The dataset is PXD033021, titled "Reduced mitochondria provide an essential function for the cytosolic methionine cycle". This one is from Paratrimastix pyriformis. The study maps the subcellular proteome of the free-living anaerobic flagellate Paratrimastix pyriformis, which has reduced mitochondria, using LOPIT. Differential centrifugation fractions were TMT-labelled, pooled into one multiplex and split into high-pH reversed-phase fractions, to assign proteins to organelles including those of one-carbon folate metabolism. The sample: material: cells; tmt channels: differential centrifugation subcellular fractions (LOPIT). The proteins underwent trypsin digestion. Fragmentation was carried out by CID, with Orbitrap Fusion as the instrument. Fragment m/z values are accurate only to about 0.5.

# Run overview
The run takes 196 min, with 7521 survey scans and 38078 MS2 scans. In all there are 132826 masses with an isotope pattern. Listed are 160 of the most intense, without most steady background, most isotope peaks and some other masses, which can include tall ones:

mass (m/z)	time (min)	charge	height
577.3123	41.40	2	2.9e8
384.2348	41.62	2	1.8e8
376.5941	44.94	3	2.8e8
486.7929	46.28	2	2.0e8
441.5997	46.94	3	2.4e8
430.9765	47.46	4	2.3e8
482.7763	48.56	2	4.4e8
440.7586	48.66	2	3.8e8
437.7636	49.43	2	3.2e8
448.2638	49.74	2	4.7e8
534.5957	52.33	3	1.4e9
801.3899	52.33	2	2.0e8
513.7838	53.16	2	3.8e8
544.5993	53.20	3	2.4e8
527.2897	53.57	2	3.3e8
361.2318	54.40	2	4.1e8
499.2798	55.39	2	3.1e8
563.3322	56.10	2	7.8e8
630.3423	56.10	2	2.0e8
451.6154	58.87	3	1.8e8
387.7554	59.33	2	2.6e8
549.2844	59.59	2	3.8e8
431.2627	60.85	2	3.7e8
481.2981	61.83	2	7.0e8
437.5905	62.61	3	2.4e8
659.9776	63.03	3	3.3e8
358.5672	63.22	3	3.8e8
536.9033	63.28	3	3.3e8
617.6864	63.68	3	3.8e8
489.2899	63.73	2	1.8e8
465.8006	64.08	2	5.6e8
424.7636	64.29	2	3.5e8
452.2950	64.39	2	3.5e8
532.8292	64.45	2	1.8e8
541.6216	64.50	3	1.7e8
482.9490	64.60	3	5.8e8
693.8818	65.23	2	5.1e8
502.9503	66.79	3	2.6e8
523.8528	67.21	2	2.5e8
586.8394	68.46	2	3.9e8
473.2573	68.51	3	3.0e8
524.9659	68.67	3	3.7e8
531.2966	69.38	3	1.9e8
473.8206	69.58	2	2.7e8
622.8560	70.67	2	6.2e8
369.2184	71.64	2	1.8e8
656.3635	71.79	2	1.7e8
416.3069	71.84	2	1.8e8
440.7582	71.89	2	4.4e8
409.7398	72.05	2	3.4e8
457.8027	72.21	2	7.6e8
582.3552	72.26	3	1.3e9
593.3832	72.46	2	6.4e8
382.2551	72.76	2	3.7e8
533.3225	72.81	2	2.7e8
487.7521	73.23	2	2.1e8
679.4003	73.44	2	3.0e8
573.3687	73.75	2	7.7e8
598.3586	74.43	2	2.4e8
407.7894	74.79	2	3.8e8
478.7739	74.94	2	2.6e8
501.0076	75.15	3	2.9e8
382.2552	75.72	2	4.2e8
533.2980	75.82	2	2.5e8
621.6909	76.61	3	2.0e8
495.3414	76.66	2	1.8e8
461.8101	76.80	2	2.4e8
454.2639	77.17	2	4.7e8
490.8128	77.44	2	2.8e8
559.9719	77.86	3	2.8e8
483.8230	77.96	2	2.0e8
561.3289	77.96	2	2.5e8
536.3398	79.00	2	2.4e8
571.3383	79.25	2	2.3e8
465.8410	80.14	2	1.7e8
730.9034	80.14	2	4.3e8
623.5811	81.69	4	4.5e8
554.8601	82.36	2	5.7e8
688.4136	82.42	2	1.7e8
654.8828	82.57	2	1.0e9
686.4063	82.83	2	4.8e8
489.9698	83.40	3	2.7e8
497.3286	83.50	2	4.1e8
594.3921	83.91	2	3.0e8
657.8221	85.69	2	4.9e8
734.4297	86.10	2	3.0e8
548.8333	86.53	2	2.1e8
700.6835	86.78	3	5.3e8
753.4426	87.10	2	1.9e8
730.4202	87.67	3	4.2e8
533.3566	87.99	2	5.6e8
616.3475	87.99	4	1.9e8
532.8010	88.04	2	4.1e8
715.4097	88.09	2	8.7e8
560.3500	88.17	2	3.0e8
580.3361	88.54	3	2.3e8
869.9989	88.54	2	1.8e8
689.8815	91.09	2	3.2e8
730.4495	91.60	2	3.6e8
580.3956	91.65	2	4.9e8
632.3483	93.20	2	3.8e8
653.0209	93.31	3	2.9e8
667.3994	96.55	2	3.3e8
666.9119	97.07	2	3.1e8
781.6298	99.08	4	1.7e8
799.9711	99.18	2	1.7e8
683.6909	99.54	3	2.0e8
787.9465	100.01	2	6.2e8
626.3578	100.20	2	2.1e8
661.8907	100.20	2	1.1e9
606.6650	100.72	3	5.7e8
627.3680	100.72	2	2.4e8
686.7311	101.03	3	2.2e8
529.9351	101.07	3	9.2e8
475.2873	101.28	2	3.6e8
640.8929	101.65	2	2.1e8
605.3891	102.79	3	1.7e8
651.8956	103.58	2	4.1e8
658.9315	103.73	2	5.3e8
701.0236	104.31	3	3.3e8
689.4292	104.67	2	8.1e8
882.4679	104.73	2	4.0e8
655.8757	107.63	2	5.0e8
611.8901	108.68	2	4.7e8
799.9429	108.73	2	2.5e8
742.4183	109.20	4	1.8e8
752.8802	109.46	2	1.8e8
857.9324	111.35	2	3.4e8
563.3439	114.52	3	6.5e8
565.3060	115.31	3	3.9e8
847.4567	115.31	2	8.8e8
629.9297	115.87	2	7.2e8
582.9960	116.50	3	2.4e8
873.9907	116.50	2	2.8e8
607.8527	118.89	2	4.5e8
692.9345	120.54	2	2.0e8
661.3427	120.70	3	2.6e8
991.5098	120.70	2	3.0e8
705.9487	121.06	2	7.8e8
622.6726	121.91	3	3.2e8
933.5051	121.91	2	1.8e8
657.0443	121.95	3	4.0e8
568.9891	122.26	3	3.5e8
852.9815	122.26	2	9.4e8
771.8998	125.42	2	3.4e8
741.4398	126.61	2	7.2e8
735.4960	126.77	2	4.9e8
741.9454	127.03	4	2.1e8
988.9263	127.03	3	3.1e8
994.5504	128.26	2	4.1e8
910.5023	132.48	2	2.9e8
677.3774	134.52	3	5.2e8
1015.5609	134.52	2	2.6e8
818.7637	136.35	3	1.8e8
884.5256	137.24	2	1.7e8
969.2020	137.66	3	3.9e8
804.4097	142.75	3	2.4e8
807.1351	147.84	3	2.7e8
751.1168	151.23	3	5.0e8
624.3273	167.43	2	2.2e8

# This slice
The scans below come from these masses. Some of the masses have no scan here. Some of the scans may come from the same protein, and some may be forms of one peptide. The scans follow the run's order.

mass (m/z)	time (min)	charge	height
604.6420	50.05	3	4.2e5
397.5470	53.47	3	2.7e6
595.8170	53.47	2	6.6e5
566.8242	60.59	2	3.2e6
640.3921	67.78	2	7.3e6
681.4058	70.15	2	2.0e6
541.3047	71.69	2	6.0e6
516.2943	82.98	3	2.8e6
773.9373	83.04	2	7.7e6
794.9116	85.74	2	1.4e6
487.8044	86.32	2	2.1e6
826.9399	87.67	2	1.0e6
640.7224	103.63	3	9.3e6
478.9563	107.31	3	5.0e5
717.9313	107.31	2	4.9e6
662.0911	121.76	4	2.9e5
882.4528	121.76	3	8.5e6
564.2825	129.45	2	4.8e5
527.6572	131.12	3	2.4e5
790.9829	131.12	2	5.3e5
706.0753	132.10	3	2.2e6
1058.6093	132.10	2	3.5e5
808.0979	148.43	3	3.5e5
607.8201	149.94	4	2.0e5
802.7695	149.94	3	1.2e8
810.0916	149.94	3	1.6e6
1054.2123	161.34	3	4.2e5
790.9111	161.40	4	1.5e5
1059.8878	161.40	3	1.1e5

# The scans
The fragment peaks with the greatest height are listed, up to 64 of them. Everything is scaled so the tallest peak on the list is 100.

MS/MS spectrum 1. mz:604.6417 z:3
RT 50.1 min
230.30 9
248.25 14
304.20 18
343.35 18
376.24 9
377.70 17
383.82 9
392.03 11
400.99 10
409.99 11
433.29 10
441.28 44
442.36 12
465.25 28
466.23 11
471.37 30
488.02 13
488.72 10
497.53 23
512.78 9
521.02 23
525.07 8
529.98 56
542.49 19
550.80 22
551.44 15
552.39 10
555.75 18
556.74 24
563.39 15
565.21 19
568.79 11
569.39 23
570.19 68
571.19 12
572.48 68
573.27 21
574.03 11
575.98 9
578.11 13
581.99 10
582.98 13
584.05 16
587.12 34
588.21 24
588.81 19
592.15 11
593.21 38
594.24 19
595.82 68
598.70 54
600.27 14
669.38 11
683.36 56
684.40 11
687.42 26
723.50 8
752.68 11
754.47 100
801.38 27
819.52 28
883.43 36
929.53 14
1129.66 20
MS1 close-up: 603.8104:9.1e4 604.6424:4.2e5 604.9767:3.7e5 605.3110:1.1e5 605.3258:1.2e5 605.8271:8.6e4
Top hit: (+229.16)-LQESNQEAIEHER
Estimated probability: 0.99
Source protein: EF-hand domain-containing protein (PAPYR_8418, A0ABQ8UE53)
Ions assigned:
754.47,y6
570.19,y4
572.48,a3
683.36,y5
529.98,b7^2
598.70,precursor-H2O^3
441.28,y3
883.43,y7
471.37,b2
819.52,b12^2
465.25,b6^2
801.38,b5
687.42,b4
1129.66,b8
343.35,b1
304.20,y2
377.70,y6^2
563.39,y9^2
929.53,b6
571.19,y4+i
669.38,b4-H2O
684.40,y5+i

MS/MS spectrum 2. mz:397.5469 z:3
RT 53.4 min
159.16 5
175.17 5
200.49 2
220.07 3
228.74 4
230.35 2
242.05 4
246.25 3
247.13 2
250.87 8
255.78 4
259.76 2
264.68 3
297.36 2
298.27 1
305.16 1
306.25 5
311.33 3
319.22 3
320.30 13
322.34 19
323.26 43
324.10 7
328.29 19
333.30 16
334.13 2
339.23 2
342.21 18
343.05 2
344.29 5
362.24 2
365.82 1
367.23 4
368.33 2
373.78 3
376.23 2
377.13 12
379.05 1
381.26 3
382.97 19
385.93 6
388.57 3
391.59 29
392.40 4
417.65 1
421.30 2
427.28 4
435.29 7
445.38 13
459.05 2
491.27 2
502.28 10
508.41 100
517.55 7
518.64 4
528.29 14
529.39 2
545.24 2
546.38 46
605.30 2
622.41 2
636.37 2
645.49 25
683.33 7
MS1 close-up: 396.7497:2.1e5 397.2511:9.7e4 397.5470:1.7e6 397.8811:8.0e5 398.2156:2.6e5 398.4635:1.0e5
Top hit: (+229.16)-NTTHWFR
Estimated probability: 0.99
Source protein: Atrazine chlorohydrolase (PAPYR_8867, A0ABQ8U9P2)
Ions assigned:
508.41,y3
546.38,b3
323.26,y4^2
391.59,precursor-H2O^3
645.49,y4
322.34,y2
342.21,b4^2
333.30,b4-H2O^2
528.29,b3-H2O
445.38,b2
435.29,b5^2
344.29,b1
159.16,Imm-W
175.17,y1
373.78,y5^2
529.39,b3-H2O+i

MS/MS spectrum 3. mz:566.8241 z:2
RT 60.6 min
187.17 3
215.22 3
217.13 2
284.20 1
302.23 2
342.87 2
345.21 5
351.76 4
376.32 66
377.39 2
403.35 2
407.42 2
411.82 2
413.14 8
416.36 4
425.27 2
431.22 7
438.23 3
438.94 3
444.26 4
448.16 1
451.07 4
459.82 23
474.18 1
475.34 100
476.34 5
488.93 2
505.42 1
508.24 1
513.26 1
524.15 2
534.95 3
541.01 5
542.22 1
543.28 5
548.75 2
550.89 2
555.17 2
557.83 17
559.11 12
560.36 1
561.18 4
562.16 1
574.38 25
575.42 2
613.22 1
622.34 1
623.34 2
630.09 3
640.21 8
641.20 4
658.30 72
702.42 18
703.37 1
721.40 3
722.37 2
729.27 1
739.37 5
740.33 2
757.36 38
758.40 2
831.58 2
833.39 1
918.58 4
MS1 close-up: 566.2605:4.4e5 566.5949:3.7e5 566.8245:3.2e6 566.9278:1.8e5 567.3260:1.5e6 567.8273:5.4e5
Top hit: DVSEQVVK(+229.16)
Estimated probability: 0.99
Source protein: 40S ribosomal protein S13 (PAPYR_401, A0ABQ8V238)
Ions assigned:
475.34,y2
658.30,b6
376.32,y1
757.36,b7
574.38,y3
459.82,y6^2
702.42,y4
557.83,precursor-H2O^2
559.11,b5
640.21,b6-H2O
413.14,b4-H2O
431.22,b4
476.34,y2+i
739.37,b7-H2O
416.36,y5^2
918.58,y6
351.76,y4^2
215.22,b2
187.17,a2
758.40,b7+i
831.58,y5
377.39,y1+i
575.42,y3+i
703.37,y4+i

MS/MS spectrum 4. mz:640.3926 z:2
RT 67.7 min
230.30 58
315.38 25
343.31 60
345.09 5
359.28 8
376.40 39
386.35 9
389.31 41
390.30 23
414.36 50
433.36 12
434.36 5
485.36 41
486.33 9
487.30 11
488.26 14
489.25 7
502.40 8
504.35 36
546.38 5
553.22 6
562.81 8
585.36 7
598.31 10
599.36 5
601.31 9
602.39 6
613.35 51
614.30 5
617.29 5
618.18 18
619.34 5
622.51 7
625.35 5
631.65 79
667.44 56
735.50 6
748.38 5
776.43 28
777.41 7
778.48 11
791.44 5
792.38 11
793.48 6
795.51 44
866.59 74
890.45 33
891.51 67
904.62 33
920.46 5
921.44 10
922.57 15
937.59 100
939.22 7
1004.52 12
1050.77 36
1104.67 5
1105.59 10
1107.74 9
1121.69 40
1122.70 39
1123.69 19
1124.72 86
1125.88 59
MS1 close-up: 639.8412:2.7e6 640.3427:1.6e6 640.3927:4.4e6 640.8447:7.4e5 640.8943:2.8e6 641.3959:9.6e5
Top hit: (+229.16)-LAAQYQK(+229.16)
Estimated probability: 0.99
Source protein: Atrazine chlorohydrolase (PAPYR_8867, A0ABQ8U9P2)
Ions assigned:
937.59,y6
631.65,precursor-H2O^2
866.59,y5
343.31,b1
667.44,y3
613.35,b4
414.36,b2
795.51,y4
485.36,b3
376.40,y1
504.35,y2
904.62,b6
776.43,b5
315.38,a1
778.48,y4-NH3
487.30,y2-NH3
386.35,a2
359.28,y1-NH3
777.41,b5+i
585.36,a4
614.30,b4+i
920.46,y6-NH3

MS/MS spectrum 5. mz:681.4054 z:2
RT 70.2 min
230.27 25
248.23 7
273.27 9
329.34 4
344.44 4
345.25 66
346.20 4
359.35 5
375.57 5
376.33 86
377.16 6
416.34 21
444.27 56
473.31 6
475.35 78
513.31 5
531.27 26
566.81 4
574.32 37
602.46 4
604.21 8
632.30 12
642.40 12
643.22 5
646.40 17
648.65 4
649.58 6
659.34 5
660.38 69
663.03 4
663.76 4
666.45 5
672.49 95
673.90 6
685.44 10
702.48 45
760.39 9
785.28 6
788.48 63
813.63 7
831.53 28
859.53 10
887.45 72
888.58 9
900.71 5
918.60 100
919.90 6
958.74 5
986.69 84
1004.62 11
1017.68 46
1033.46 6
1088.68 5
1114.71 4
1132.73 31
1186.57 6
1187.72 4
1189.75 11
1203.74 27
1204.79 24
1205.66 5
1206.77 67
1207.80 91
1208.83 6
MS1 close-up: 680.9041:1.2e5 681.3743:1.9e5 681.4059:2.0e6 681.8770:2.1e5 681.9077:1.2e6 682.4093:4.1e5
Against scan 3, this peptide measures about 229.16 Da heavier. Recurring here: that scan's y1, y2, y3, y4, y5 and y6. Shifted by that mass: scan 3's b2 to 444.27, b4 to 660.38, b5 to 788.48, b6 to 887.45, b7 to 986.69.
Top hit: (+229.16)-DVSEQVVK(+229.16)
Estimated probability: 0.99
Source protein: 40S ribosomal protein S13 (PAPYR_401, A0ABQ8V238)
Ions assigned:
918.60,y6
672.49,precursor-H2O^2
376.33,y1
986.69,b7
475.35,y2
887.45,b6
660.38,b4
345.25,b1
788.48,b5
444.27,b2
1017.68,y7
702.48,y4
574.32,y3
831.53,y5
531.27,b3
416.34,a2
642.40,b4-H2O
859.53,a6
685.44,y4-NH3
760.39,a5
888.58,b6+i
813.63,y5-H2O
377.16,y1+i
900.71,y6-H2O
643.22,b4-H2O+i
359.35,y1-NH3
513.31,b3-H2O

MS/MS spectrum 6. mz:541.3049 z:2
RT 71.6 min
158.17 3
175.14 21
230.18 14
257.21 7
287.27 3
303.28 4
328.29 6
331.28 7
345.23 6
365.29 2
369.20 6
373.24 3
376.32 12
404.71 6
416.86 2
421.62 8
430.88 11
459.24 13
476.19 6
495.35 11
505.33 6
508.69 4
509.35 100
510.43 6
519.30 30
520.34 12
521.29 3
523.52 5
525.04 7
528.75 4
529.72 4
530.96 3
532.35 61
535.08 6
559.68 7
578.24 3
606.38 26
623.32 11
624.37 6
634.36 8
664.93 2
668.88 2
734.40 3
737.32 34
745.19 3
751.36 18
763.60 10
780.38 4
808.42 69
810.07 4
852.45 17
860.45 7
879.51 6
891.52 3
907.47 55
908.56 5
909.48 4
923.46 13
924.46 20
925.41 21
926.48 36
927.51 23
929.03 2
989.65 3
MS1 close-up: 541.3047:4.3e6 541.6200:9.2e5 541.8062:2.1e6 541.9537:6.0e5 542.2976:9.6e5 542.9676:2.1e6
Top hit: (+229.16)-TQFMAVR
Estimated probability: 0.99
Source protein: Atrazine chlorohydrolase (PAPYR_8867, A0ABQ8U9P2)
Ions assigned:
808.42,b5
532.35,precursor-H2O^2
907.47,b6
737.32,b4
606.38,b3
175.14,y1
751.36,y6
459.24,b2
376.32,y6^2
623.32,y5
331.28,b1
257.21,y2-NH3
879.51,a6
476.19,y4
345.23,y3
624.37,y5+i
908.56,b6+i
303.28,a1
780.38,a5
158.17,y1-NH3
578.24,a3
734.40,y6-NH3

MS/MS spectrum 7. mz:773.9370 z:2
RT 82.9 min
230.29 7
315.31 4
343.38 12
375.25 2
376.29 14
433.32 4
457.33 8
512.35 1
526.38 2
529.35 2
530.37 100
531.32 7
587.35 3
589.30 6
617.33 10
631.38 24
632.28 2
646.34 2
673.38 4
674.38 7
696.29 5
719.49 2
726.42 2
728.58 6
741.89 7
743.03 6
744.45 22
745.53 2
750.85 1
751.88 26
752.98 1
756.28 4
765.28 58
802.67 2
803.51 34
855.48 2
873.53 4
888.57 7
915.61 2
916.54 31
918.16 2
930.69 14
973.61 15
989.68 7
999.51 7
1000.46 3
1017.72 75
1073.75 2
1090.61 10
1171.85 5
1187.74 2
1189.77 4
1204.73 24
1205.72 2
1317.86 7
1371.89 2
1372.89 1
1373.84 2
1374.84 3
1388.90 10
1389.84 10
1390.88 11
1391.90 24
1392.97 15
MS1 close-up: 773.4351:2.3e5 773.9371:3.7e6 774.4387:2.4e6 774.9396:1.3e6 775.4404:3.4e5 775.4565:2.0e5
Top hit: (+229.16)-LNC(+57.02)GELTPGK(+229.16)
Estimated probability: 0.99
Source protein: Atrazine chlorohydrolase (PAPYR_8867, A0ABQ8U9P2)
Ions assigned:
530.37,y3
1017.72,b7
765.28,precursor-H2O^2
803.51,b5
916.54,b6
631.38,y4
1204.73,y9
744.45,y5
376.29,y1
930.69,y7
343.38,b1
1090.61,y8
617.33,b3
457.33,b2
888.57,a6
989.68,a7
531.32,y3+i
674.38,b4
999.51,b7-H2O
589.30,a3
1171.85,b9
315.31,a1
433.32,y2
873.53,y6
1205.72,y9+i
1187.74,y9-NH3
632.28,y4+i
745.53,y5+i

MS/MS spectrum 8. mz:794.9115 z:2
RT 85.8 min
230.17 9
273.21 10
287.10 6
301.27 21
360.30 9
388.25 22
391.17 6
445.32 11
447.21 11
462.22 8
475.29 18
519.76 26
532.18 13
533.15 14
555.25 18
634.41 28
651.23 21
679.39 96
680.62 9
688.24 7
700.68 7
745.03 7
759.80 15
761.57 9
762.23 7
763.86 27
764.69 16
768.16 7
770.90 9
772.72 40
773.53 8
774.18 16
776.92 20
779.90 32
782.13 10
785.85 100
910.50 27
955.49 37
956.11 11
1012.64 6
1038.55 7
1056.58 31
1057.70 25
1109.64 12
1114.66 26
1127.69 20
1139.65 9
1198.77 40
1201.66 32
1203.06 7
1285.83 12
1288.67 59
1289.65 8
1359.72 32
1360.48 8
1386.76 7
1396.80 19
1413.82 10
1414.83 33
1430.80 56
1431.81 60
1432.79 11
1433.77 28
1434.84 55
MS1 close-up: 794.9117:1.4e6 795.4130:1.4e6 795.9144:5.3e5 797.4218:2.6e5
Top hit: (+229.16)-ASSGFLYTAASER
Estimated probability: 0.99
Source protein: Uncharacterized protein (PAPYR_3560, A0ABQ8UQ65)
Ions assigned:
785.85,precursor-H2O^2
679.39,b5
1288.67,y12
1198.77,b10
955.49,b7
1414.83,b12
1201.66,y11
1056.58,b8
634.41,y6
910.50,y8
1114.66,y10
388.25,b2
301.27,b1
1127.69,b9
1396.80,b12-H2O
475.29,b3
1109.64,b9-H2O
1285.83,b11
445.32,y4-NH3
273.21,a1
360.30,a2
462.22,y4
1289.65,y12+i
1038.55,b8-H2O
1386.76,a12
287.10,y2-NH3
391.17,y3

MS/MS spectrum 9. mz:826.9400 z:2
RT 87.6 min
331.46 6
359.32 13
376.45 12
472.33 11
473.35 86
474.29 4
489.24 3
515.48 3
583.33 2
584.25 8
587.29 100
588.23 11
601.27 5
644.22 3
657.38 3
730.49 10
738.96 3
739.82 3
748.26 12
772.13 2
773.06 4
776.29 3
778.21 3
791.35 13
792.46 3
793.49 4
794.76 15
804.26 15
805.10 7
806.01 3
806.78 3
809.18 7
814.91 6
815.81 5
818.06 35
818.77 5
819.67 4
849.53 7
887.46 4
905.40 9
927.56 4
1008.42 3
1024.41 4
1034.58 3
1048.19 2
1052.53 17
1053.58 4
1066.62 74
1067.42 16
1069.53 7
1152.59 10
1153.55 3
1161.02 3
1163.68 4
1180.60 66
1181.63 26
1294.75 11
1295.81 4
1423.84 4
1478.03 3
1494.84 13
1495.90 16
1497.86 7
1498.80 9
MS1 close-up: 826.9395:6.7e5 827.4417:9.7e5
Top hit: (+229.16)-ELDGC(+57.02)TFQPK(+229.16)
Estimated probability: 0.99
Source protein: EF-hand domain-containing protein (PAPYR_8418, A0ABQ8UE53)
Ions assigned:
587.29,b3
473.35,y2
1066.62,y7
1180.60,b8
818.06,precursor-H2O^2
1181.63,y8
1052.53,b7
359.32,b1 or y1-NH3
376.45,y1
1294.75,y9
588.23,b3+i
472.33,b2
1152.59,a8
730.49,y4-H2O
905.40,b6
849.53,y5
601.27,y3
474.29,y2+i
1053.58,b7+i
887.46,b6-H2O
1295.81,y9+i
1034.58,b7-H2O
583.33,y3-H2O

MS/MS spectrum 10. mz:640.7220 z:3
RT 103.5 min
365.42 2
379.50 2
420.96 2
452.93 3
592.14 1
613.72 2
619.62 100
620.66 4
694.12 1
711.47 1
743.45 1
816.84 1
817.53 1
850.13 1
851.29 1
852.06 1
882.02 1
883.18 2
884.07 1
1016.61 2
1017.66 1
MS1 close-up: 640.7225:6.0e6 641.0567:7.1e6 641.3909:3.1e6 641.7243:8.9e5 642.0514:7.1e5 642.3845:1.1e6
Top hit: (+229.16)-K(+229.16)GLM(+15.99)PSQIGVFLR
Estimated probability: 0.90
Source protein: 40S ribosomal protein S13 (PAPYR_401, A0ABQ8V238)
Ions assigned:
452.93,b4^2

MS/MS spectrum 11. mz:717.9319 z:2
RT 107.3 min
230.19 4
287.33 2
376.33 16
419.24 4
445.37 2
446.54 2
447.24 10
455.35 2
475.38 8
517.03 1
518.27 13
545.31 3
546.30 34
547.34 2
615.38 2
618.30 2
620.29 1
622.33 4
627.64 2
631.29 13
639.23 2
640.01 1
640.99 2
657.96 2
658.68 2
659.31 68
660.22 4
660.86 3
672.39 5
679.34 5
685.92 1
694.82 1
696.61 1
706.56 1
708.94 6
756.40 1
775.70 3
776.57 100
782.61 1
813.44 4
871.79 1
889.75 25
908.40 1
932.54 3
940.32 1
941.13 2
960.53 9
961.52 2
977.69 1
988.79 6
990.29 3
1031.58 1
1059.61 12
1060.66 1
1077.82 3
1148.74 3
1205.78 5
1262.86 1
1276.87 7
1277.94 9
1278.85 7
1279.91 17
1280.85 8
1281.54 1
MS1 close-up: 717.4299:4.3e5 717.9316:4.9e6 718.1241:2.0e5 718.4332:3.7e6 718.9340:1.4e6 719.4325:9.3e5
Top hit: (+229.16)-GC(+57.02)VLPGFVK(+229.16)
Estimated probability: 0.99
Source protein: Atrazine chlorohydrolase (PAPYR_8867, A0ABQ8U9P2)
Ions assigned:
776.57,y5
659.31,b4
546.30,b3
889.75,y6
376.33,y1
518.27,a3
1059.61,b8
447.24,b2
960.53,b7
475.38,y2
708.94,precursor-H2O^2
988.79,y7
679.34,y4
660.22,b4+i
622.33,y3
419.24,a2
813.44,b6
1148.74,y8
932.54,a7
445.37,y6^2
961.52,b7+i
547.34,b3+i
1060.66,b8+i
756.40,b5

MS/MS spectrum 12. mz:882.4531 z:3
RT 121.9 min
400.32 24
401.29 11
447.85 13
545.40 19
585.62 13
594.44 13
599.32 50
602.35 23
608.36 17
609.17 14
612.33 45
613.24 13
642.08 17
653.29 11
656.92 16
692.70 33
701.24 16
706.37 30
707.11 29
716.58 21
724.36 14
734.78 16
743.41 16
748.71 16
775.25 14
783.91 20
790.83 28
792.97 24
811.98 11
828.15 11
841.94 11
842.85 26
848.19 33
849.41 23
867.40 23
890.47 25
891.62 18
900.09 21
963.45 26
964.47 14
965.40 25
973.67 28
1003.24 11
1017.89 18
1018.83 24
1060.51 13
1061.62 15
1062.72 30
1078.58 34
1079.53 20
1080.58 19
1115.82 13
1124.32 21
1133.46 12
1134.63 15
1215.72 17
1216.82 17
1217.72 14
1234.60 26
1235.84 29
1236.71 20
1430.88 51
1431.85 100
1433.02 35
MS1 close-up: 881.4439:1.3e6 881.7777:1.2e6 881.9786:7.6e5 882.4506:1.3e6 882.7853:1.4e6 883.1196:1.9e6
Top hit: (+229.16)-GLPDYDTSHPVTAVDFVGEQLR
Estimated probability: 0.99
Source protein: DNA-directed RNA polymerase (PAPYR_10498, A0ABQ8U5V8)
Ions assigned:
1430.88,y13
612.33,b4
1078.58,b8
848.19,y7
1062.72,y9
706.37,b11^2
1234.60,y11
963.45,y8
890.47,b6
400.32,b2
602.35,y5
1079.53,b8+i
545.40,y4
891.62,b6+i
1017.89,y18^2
1215.72,b9
608.36,b9^2
701.24,y6
656.92,b10^2
964.47,y8+i
613.24,b4+i
1060.51,b8-H2O
594.44,b4-H2O
1115.82,b19^2
1133.46,y10
841.94,b14^2
828.15,y15^2

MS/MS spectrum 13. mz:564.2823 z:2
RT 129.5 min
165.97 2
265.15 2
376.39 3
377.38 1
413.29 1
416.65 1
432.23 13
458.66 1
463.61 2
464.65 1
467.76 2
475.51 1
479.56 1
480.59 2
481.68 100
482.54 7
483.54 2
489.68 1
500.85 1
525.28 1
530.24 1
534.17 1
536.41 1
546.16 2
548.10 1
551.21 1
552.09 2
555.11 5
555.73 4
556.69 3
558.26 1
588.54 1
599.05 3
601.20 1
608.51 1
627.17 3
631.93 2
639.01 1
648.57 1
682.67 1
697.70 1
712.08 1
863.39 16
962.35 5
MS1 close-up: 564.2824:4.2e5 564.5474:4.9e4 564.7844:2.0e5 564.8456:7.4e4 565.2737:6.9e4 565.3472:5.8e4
Top hit: none found

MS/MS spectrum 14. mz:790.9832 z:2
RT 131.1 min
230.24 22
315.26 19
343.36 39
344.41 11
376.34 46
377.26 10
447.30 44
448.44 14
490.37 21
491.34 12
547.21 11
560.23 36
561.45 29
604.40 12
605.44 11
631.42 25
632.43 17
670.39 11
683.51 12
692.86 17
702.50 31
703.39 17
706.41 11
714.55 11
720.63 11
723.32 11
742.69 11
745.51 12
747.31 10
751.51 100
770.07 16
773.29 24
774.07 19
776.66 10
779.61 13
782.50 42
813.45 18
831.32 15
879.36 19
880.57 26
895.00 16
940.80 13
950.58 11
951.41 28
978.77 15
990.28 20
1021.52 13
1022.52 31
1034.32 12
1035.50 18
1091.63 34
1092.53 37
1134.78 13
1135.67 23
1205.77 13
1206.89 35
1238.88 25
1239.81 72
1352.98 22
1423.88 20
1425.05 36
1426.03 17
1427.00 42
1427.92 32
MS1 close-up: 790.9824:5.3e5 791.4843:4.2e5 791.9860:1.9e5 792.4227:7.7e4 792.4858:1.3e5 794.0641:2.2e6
Top hit: (+229.16)-LFGGFQAALAK(+229.16)
Estimated probability: 0.99
Source protein: Lysine methyltransferase (PAPYR_2604, A0ABQ8UPN8)
Ions assigned:
751.51,b5
376.34,y1
447.30,y2
343.36,b1
1091.63,y9
702.50,y5
1238.88,y10
631.42,y4
490.37,b2
315.26,a1
703.39,y5+i
448.44,y2+i
1205.77,b10
1134.78,b9
1021.52,b8
604.40,b4
950.58,b7
377.26,y1+i

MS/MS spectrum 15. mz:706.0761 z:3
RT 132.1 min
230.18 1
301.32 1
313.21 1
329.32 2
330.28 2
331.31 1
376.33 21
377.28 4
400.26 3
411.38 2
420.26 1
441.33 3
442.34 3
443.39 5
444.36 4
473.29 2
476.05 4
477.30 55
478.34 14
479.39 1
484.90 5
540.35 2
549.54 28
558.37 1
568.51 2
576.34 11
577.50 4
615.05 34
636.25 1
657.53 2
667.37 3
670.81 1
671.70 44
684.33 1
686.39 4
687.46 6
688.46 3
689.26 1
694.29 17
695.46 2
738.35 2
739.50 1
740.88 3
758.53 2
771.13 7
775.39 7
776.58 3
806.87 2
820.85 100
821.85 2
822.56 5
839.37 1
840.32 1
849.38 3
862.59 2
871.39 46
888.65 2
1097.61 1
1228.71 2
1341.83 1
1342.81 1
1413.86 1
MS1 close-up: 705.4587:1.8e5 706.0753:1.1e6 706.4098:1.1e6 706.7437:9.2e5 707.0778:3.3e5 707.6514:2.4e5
Top hit: (+229.16)-AVPAVATEEMIAQVTK(+229.16)
Estimated probability: 0.99
Source protein: Protein kinase domain-containing protein (PAPYR_5053, A0ABQ8UNV1)
Ions assigned:
820.85,b14^2
477.30,y2
871.39,b15^2
671.70,b11^2
615.05,b10^2
549.54,b9^2
376.33,y1
478.34,y2+i
576.34,y3
771.13,b13^2
687.46,y4-NH3
484.90,b8^2
577.50,y3+i
377.28,y1+i
686.39,y4-H2O
400.26,b2
667.37,b5
688.46,y4-NH3+i
738.35,b6
568.51,b4
739.50,b6+i
1097.61,b9

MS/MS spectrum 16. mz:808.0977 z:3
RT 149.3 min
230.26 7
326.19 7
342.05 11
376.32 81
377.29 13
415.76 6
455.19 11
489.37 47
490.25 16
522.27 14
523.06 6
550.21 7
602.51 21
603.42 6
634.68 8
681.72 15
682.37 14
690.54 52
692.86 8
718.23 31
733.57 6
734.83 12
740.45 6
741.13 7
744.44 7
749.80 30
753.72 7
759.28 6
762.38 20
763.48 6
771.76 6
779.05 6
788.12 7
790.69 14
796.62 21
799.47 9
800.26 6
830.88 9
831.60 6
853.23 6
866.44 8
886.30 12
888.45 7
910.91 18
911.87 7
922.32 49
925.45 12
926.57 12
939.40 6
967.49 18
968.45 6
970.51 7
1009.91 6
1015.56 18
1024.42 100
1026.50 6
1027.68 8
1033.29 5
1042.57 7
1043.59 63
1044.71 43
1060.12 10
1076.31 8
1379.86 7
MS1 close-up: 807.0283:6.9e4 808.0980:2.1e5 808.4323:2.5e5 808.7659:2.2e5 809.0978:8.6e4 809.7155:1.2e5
Top hit: (+229.16)-VNGM(+15.99)APEVPEDIYC(+57.02)LIK(+229.16)
Estimated probability: 0.99
Source protein: 40S ribosomal protein S13 (PAPYR_401, A0ABQ8V238)
Ions assigned:
1024.42,b16^2
376.32,y1
1043.59,b8
690.54,y9^2
489.37,y2
1044.71,b8+i
718.23,b5
749.80,b12^2
602.51,y3
762.38,y4
967.49,b15^2
910.91,b14^2
490.25,y2+i
681.72,y9-H2O^2 or y9-NH3^2
522.27,b8^2
377.29,y1+i
926.57,b7-H2O
925.45,y5
830.88,b13^2
692.86,b11^2
744.44,y4-H2O
1379.86,y9
888.45,y13^2
763.48,y4+i
1026.50,b8-NH3
603.42,y3+i
853.23,y12^2

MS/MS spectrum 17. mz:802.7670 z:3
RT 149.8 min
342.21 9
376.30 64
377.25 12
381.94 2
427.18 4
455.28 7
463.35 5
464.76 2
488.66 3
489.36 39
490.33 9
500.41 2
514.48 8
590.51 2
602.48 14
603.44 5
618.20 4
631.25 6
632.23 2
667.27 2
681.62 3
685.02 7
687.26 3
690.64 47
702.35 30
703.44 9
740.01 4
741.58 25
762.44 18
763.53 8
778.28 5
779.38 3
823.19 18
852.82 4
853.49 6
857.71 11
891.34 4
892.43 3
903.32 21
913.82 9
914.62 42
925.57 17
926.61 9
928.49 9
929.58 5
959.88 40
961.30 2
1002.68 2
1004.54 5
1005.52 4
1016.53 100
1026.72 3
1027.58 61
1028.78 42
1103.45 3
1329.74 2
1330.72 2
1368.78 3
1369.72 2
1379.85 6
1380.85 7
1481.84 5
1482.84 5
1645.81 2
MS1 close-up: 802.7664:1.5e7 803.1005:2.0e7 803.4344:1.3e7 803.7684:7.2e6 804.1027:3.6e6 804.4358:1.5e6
Against scan 16, the neutral mass is about 15.99 Da lighter. The peaks in common include that scan's y1, y2, y3, y4, y5, y9 and y9^2. Moved by the same mass, divided by the ion's charge: that scan's b5 to 702.35, b8 to 1027.58, b8^2 to 514.48, b11^2 to 685.02, b12^2 to 741.58.
Top hit: (+229.16)-VNGMAPEVPEDIYC(+57.02)LIK(+229.16)
Estimated probability: 0.99
Source protein: 40S ribosomal protein S13 (PAPYR_401, A0ABQ8V238)
Ions assigned:
376.30,y1
1027.58,b8
690.64,y9^2
959.88,b15^2
489.36,y2
702.35,b5
741.58,b12^2
903.32,b14^2
762.44,y4
823.19,b13^2
925.57,y5
602.48,y3
377.25,y1+i
490.33,y2+i
703.44,b5+i
926.61,y5+i
928.49,b7
763.53,y4+i
514.48,b8^2
685.02,b11^2
1379.85,y9
631.25,b4
603.44,y3+i
1482.84,b12+i
929.58,b7+i
1481.84,b12
463.35,y5^2
740.01,y10^2
1368.78,b11
1369.72,b11+i
632.23,b4+i
500.41,b3

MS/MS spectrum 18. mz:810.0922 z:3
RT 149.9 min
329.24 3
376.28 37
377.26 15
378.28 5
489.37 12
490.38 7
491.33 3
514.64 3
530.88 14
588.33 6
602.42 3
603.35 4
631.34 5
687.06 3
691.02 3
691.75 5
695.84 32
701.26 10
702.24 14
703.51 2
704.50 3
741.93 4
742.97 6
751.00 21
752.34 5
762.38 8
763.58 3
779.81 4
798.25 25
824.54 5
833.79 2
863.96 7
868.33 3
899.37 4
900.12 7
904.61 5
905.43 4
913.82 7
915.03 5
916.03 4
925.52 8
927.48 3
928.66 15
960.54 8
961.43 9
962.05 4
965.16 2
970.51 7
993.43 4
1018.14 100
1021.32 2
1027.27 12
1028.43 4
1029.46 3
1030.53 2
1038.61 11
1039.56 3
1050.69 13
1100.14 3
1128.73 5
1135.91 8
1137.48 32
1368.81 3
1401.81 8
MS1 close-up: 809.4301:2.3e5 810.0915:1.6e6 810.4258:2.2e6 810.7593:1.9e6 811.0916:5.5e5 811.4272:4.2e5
Relative to scan 17, the neutral mass is about 21.98 Da heavier. Recurring here: scan 17's b4, b5, b7, y1, y2, y3, y4 and y5. Shifted by that mass, divided by the ion's charge: that scan's b11^2 to 695.84, b12^2 to 752.34, b15^2 to 970.51, y9 to 1401.81, y9^2 to 701.26.
Top hit: (+229.16)-VNGMAPEVPEDIYC(+57.02)LIK(+229.16), carrying a sodium ion in place of a proton (+21.982 Da) at an undetermined site
Estimated probability: 0.90
Source protein: 40S ribosomal protein S13 (PAPYR_401, A0ABQ8V238)
Ions assigned:
1018.14,b16-H2O^2
376.28,y1
695.84,b11^2
751.00,y10^2
928.66,b7
702.24,b5
1050.69,y16^2
1027.27,b16^2
489.37,y2
1038.61,y6
701.26,y9^2
961.43,b15-H2O^2
925.52,y5
762.38,y4
1401.81,y9
863.96,y12^2
970.51,b15^2
631.34,b4
752.34,b12^2
899.37,y13^2
993.43,y15^2
602.42,y3
1039.56,y6+i
329.24,b1
763.58,y4+i
965.16,y14^2

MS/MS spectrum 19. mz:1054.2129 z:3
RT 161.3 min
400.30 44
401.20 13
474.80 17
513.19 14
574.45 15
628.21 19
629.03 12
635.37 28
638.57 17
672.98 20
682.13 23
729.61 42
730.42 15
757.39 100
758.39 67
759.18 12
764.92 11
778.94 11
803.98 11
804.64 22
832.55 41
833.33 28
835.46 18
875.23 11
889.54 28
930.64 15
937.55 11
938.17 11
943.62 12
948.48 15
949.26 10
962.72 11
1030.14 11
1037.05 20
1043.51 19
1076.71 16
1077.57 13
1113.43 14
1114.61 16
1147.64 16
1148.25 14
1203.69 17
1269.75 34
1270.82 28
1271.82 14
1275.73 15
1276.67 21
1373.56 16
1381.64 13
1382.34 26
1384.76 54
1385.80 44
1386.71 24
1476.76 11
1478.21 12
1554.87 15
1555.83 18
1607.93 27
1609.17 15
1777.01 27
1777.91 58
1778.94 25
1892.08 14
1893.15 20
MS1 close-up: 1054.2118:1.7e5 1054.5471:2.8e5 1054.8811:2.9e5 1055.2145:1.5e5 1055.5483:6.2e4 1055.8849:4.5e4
Top hit: (+229.16)-EYLEALQAQSLMGIDPETGQPLFQPR
Estimated probability: 0.90
Source protein: EF-hand domain-containing protein (PAPYR_8418, A0ABQ8UE53)
Ions assigned:
757.39,y6
1384.76,y12
1385.80,y12+i
400.30,y3
832.55,b13^2
1269.75,y11
635.37,b3 or y11^2
1270.82,y11+i
1777.01,b14
1893.15,b15+i
1043.51,y9 or y19^2
835.46,b5
638.57,b9^2
1147.64,b8
1076.71,b7
948.48,b6
1275.73,b9
930.64,b6-H2O
1554.87,y14
1892.08,b15
1077.57,b7+i
401.20,y3+i
1381.64,b23^2
943.62,y17^2
937.55,b15-H2O^2

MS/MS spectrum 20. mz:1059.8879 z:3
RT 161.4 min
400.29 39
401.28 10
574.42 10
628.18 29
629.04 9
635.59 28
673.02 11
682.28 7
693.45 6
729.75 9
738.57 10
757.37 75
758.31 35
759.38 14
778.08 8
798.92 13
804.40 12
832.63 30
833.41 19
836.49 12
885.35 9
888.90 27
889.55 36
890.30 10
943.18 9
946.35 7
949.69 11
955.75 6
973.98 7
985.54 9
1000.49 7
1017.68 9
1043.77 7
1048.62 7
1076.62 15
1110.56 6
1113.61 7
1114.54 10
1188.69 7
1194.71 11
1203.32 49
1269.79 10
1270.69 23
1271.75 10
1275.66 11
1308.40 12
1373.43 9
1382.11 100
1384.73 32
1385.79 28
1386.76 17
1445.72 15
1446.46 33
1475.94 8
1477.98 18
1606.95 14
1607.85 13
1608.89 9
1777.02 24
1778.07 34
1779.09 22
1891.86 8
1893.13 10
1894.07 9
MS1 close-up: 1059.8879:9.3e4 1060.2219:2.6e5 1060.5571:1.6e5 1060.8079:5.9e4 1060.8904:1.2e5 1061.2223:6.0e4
Top hit: (+229.16)-EYLEALQAQSLM(+15.99)GIDPETGQPLFQPR via the M+1 peak
Estimated probability: 0.65
Runners-up: (+229.16)-EYLEALQAQSLMGIDP(+15.99)ETGQPLFQPR via the M+1 peak (prob. 0.05)
Source protein: EF-hand domain-containing protein (PAPYR_8418, A0ABQ8UE53), if the peptide is right
Ions assigned (top candidate):
757.37,y6
400.29,y3
758.31,y6+i
1384.73,y12
635.59,y11^2 or b3
1385.79,y12+i
1076.62,b7
1275.66,b9
1269.79,y11
401.28,y3+i
738.57,b11^2
574.42,b8^2
778.08,y14^2
1475.94,b11
1043.77,y9
1048.62,a7

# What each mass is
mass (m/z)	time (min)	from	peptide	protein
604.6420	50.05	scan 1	(+229.16)-LQESNQEAIEHER	EF-hand domain-containing protein (A0ABQ8UE53)
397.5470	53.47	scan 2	(+229.16)-NTTHWFR	Atrazine chlorohydrolase (A0ABQ8U9P2)
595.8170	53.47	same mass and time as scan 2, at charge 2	(+229.16)-NTTHWFR	Atrazine chlorohydrolase (A0ABQ8U9P2)
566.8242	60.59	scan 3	DVSEQVVK(+229.16)	40S ribosomal protein S13 (A0ABQ8V238)
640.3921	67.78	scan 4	(+229.16)-LAAQYQK(+229.16)	Atrazine chlorohydrolase (A0ABQ8U9P2)
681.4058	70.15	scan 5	(+229.16)-DVSEQVVK(+229.16)	40S ribosomal protein S13 (A0ABQ8V238)
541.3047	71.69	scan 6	(+229.16)-TQFMAVR	Atrazine chlorohydrolase (A0ABQ8U9P2)
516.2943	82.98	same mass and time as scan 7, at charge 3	(+229.16)-LNC(+57.02)GELTPGK(+229.16)	Atrazine chlorohydrolase (A0ABQ8U9P2)
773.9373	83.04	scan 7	(+229.16)-LNC(+57.02)GELTPGK(+229.16)	Atrazine chlorohydrolase (A0ABQ8U9P2)
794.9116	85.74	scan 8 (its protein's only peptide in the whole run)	(+229.16)-ASSGFLYTAASER	Uncharacterized protein (A0ABQ8UQ65) (rests on one peptide)
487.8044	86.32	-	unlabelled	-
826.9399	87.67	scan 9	(+229.16)-ELDGC(+57.02)TFQPK(+229.16)	EF-hand domain-containing protein (A0ABQ8UE53)
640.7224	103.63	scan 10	(+229.16)-K(+229.16)GLM(+15.99)PSQIGVFLR	40S ribosomal protein S13 (A0ABQ8V238)
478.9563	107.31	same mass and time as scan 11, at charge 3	(+229.16)-GC(+57.02)VLPGFVK(+229.16)	Atrazine chlorohydrolase (A0ABQ8U9P2)
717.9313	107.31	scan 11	(+229.16)-GC(+57.02)VLPGFVK(+229.16)	Atrazine chlorohydrolase (A0ABQ8U9P2)
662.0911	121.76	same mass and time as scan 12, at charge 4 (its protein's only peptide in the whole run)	(+229.16)-GLPDYDTSHPVTAVDFVGEQLR	DNA-directed RNA polymerase (A0ABQ8U5V8) (rests on one peptide)
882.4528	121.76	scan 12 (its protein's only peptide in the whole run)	(+229.16)-GLPDYDTSHPVTAVDFVGEQLR	DNA-directed RNA polymerase (A0ABQ8U5V8) (rests on one peptide)
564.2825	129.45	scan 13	unlabelled	-
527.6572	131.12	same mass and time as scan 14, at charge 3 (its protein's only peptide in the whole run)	(+229.16)-LFGGFQAALAK(+229.16)	Lysine methyltransferase (A0ABQ8UPN8) (rests on one peptide)
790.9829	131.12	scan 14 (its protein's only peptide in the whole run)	(+229.16)-LFGGFQAALAK(+229.16)	Lysine methyltransferase (A0ABQ8UPN8) (rests on one peptide)
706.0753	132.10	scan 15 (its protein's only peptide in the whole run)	(+229.16)-AVPAVATEEMIAQVTK(+229.16)	Protein kinase domain-containing protein (A0ABQ8UNV1) (rests on one peptide)
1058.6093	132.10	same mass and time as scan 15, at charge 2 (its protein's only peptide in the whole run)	(+229.16)-AVPAVATEEMIAQVTK(+229.16)	Protein kinase domain-containing protein (A0ABQ8UNV1) (rests on one peptide)
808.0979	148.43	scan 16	(+229.16)-VNGM(+15.99)APEVPEDIYC(+57.02)LIK(+229.16)	40S ribosomal protein S13 (A0ABQ8V238)
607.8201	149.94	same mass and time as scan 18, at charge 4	(+229.16)-VNGMAPEVPEDIYC(+57.02)LIK(+229.16) with a sodium ion in place of a proton (+21.982 Da); the site is not settled	40S ribosomal protein S13 (A0ABQ8V238)
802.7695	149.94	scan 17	(+229.16)-VNGMAPEVPEDIYC(+57.02)LIK(+229.16)	40S ribosomal protein S13 (A0ABQ8V238)
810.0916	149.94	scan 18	(+229.16)-VNGMAPEVPEDIYC(+57.02)LIK(+229.16) with a sodium ion in place of a proton (+21.982 Da) (unlocalised)	40S ribosomal protein S13 (A0ABQ8V238)
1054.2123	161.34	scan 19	(+229.16)-EYLEALQAQSLMGIDPETGQPLFQPR	EF-hand domain-containing protein (A0ABQ8UE53)
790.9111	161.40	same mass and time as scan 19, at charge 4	(+229.16)-EYLEALQAQSLMGIDPETGQPLFQPR	EF-hand domain-containing protein (A0ABQ8UE53)
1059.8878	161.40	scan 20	(+229.16)-EYLEALQAQSLM(+15.99)GIDPETGQPLFQPR via the M+1 peak (uncertain)	EF-hand domain-containing protein (A0ABQ8UE53), if the peptide is right

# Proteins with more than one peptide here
- Scans 1, 9 and 19: 3 peptides of EF-hand domain-containing protein (PAPYR_8418, A0ABQ8UE53). These scans cover residues 55-67, 540-549 and 647-672 of its 984 residues. Scan 20 may belong here too.
- Scans 2, 4, 6, 7 and 11: 5 peptides of Atrazine chlorohydrolase (PAPYR_8867, A0ABQ8U9P2). These scans cover residues 28-34, 106-114, 289-295, 387-393 and 421-430 of its 518 residues.
- Scans 3, 5, 10, 16, 17 and 18: 3 peptides of 40S ribosomal protein S13 (PAPYR_401, A0ABQ8V238). These scans cover residues 32-39, 43-55 and 77-93 of its 151 residues.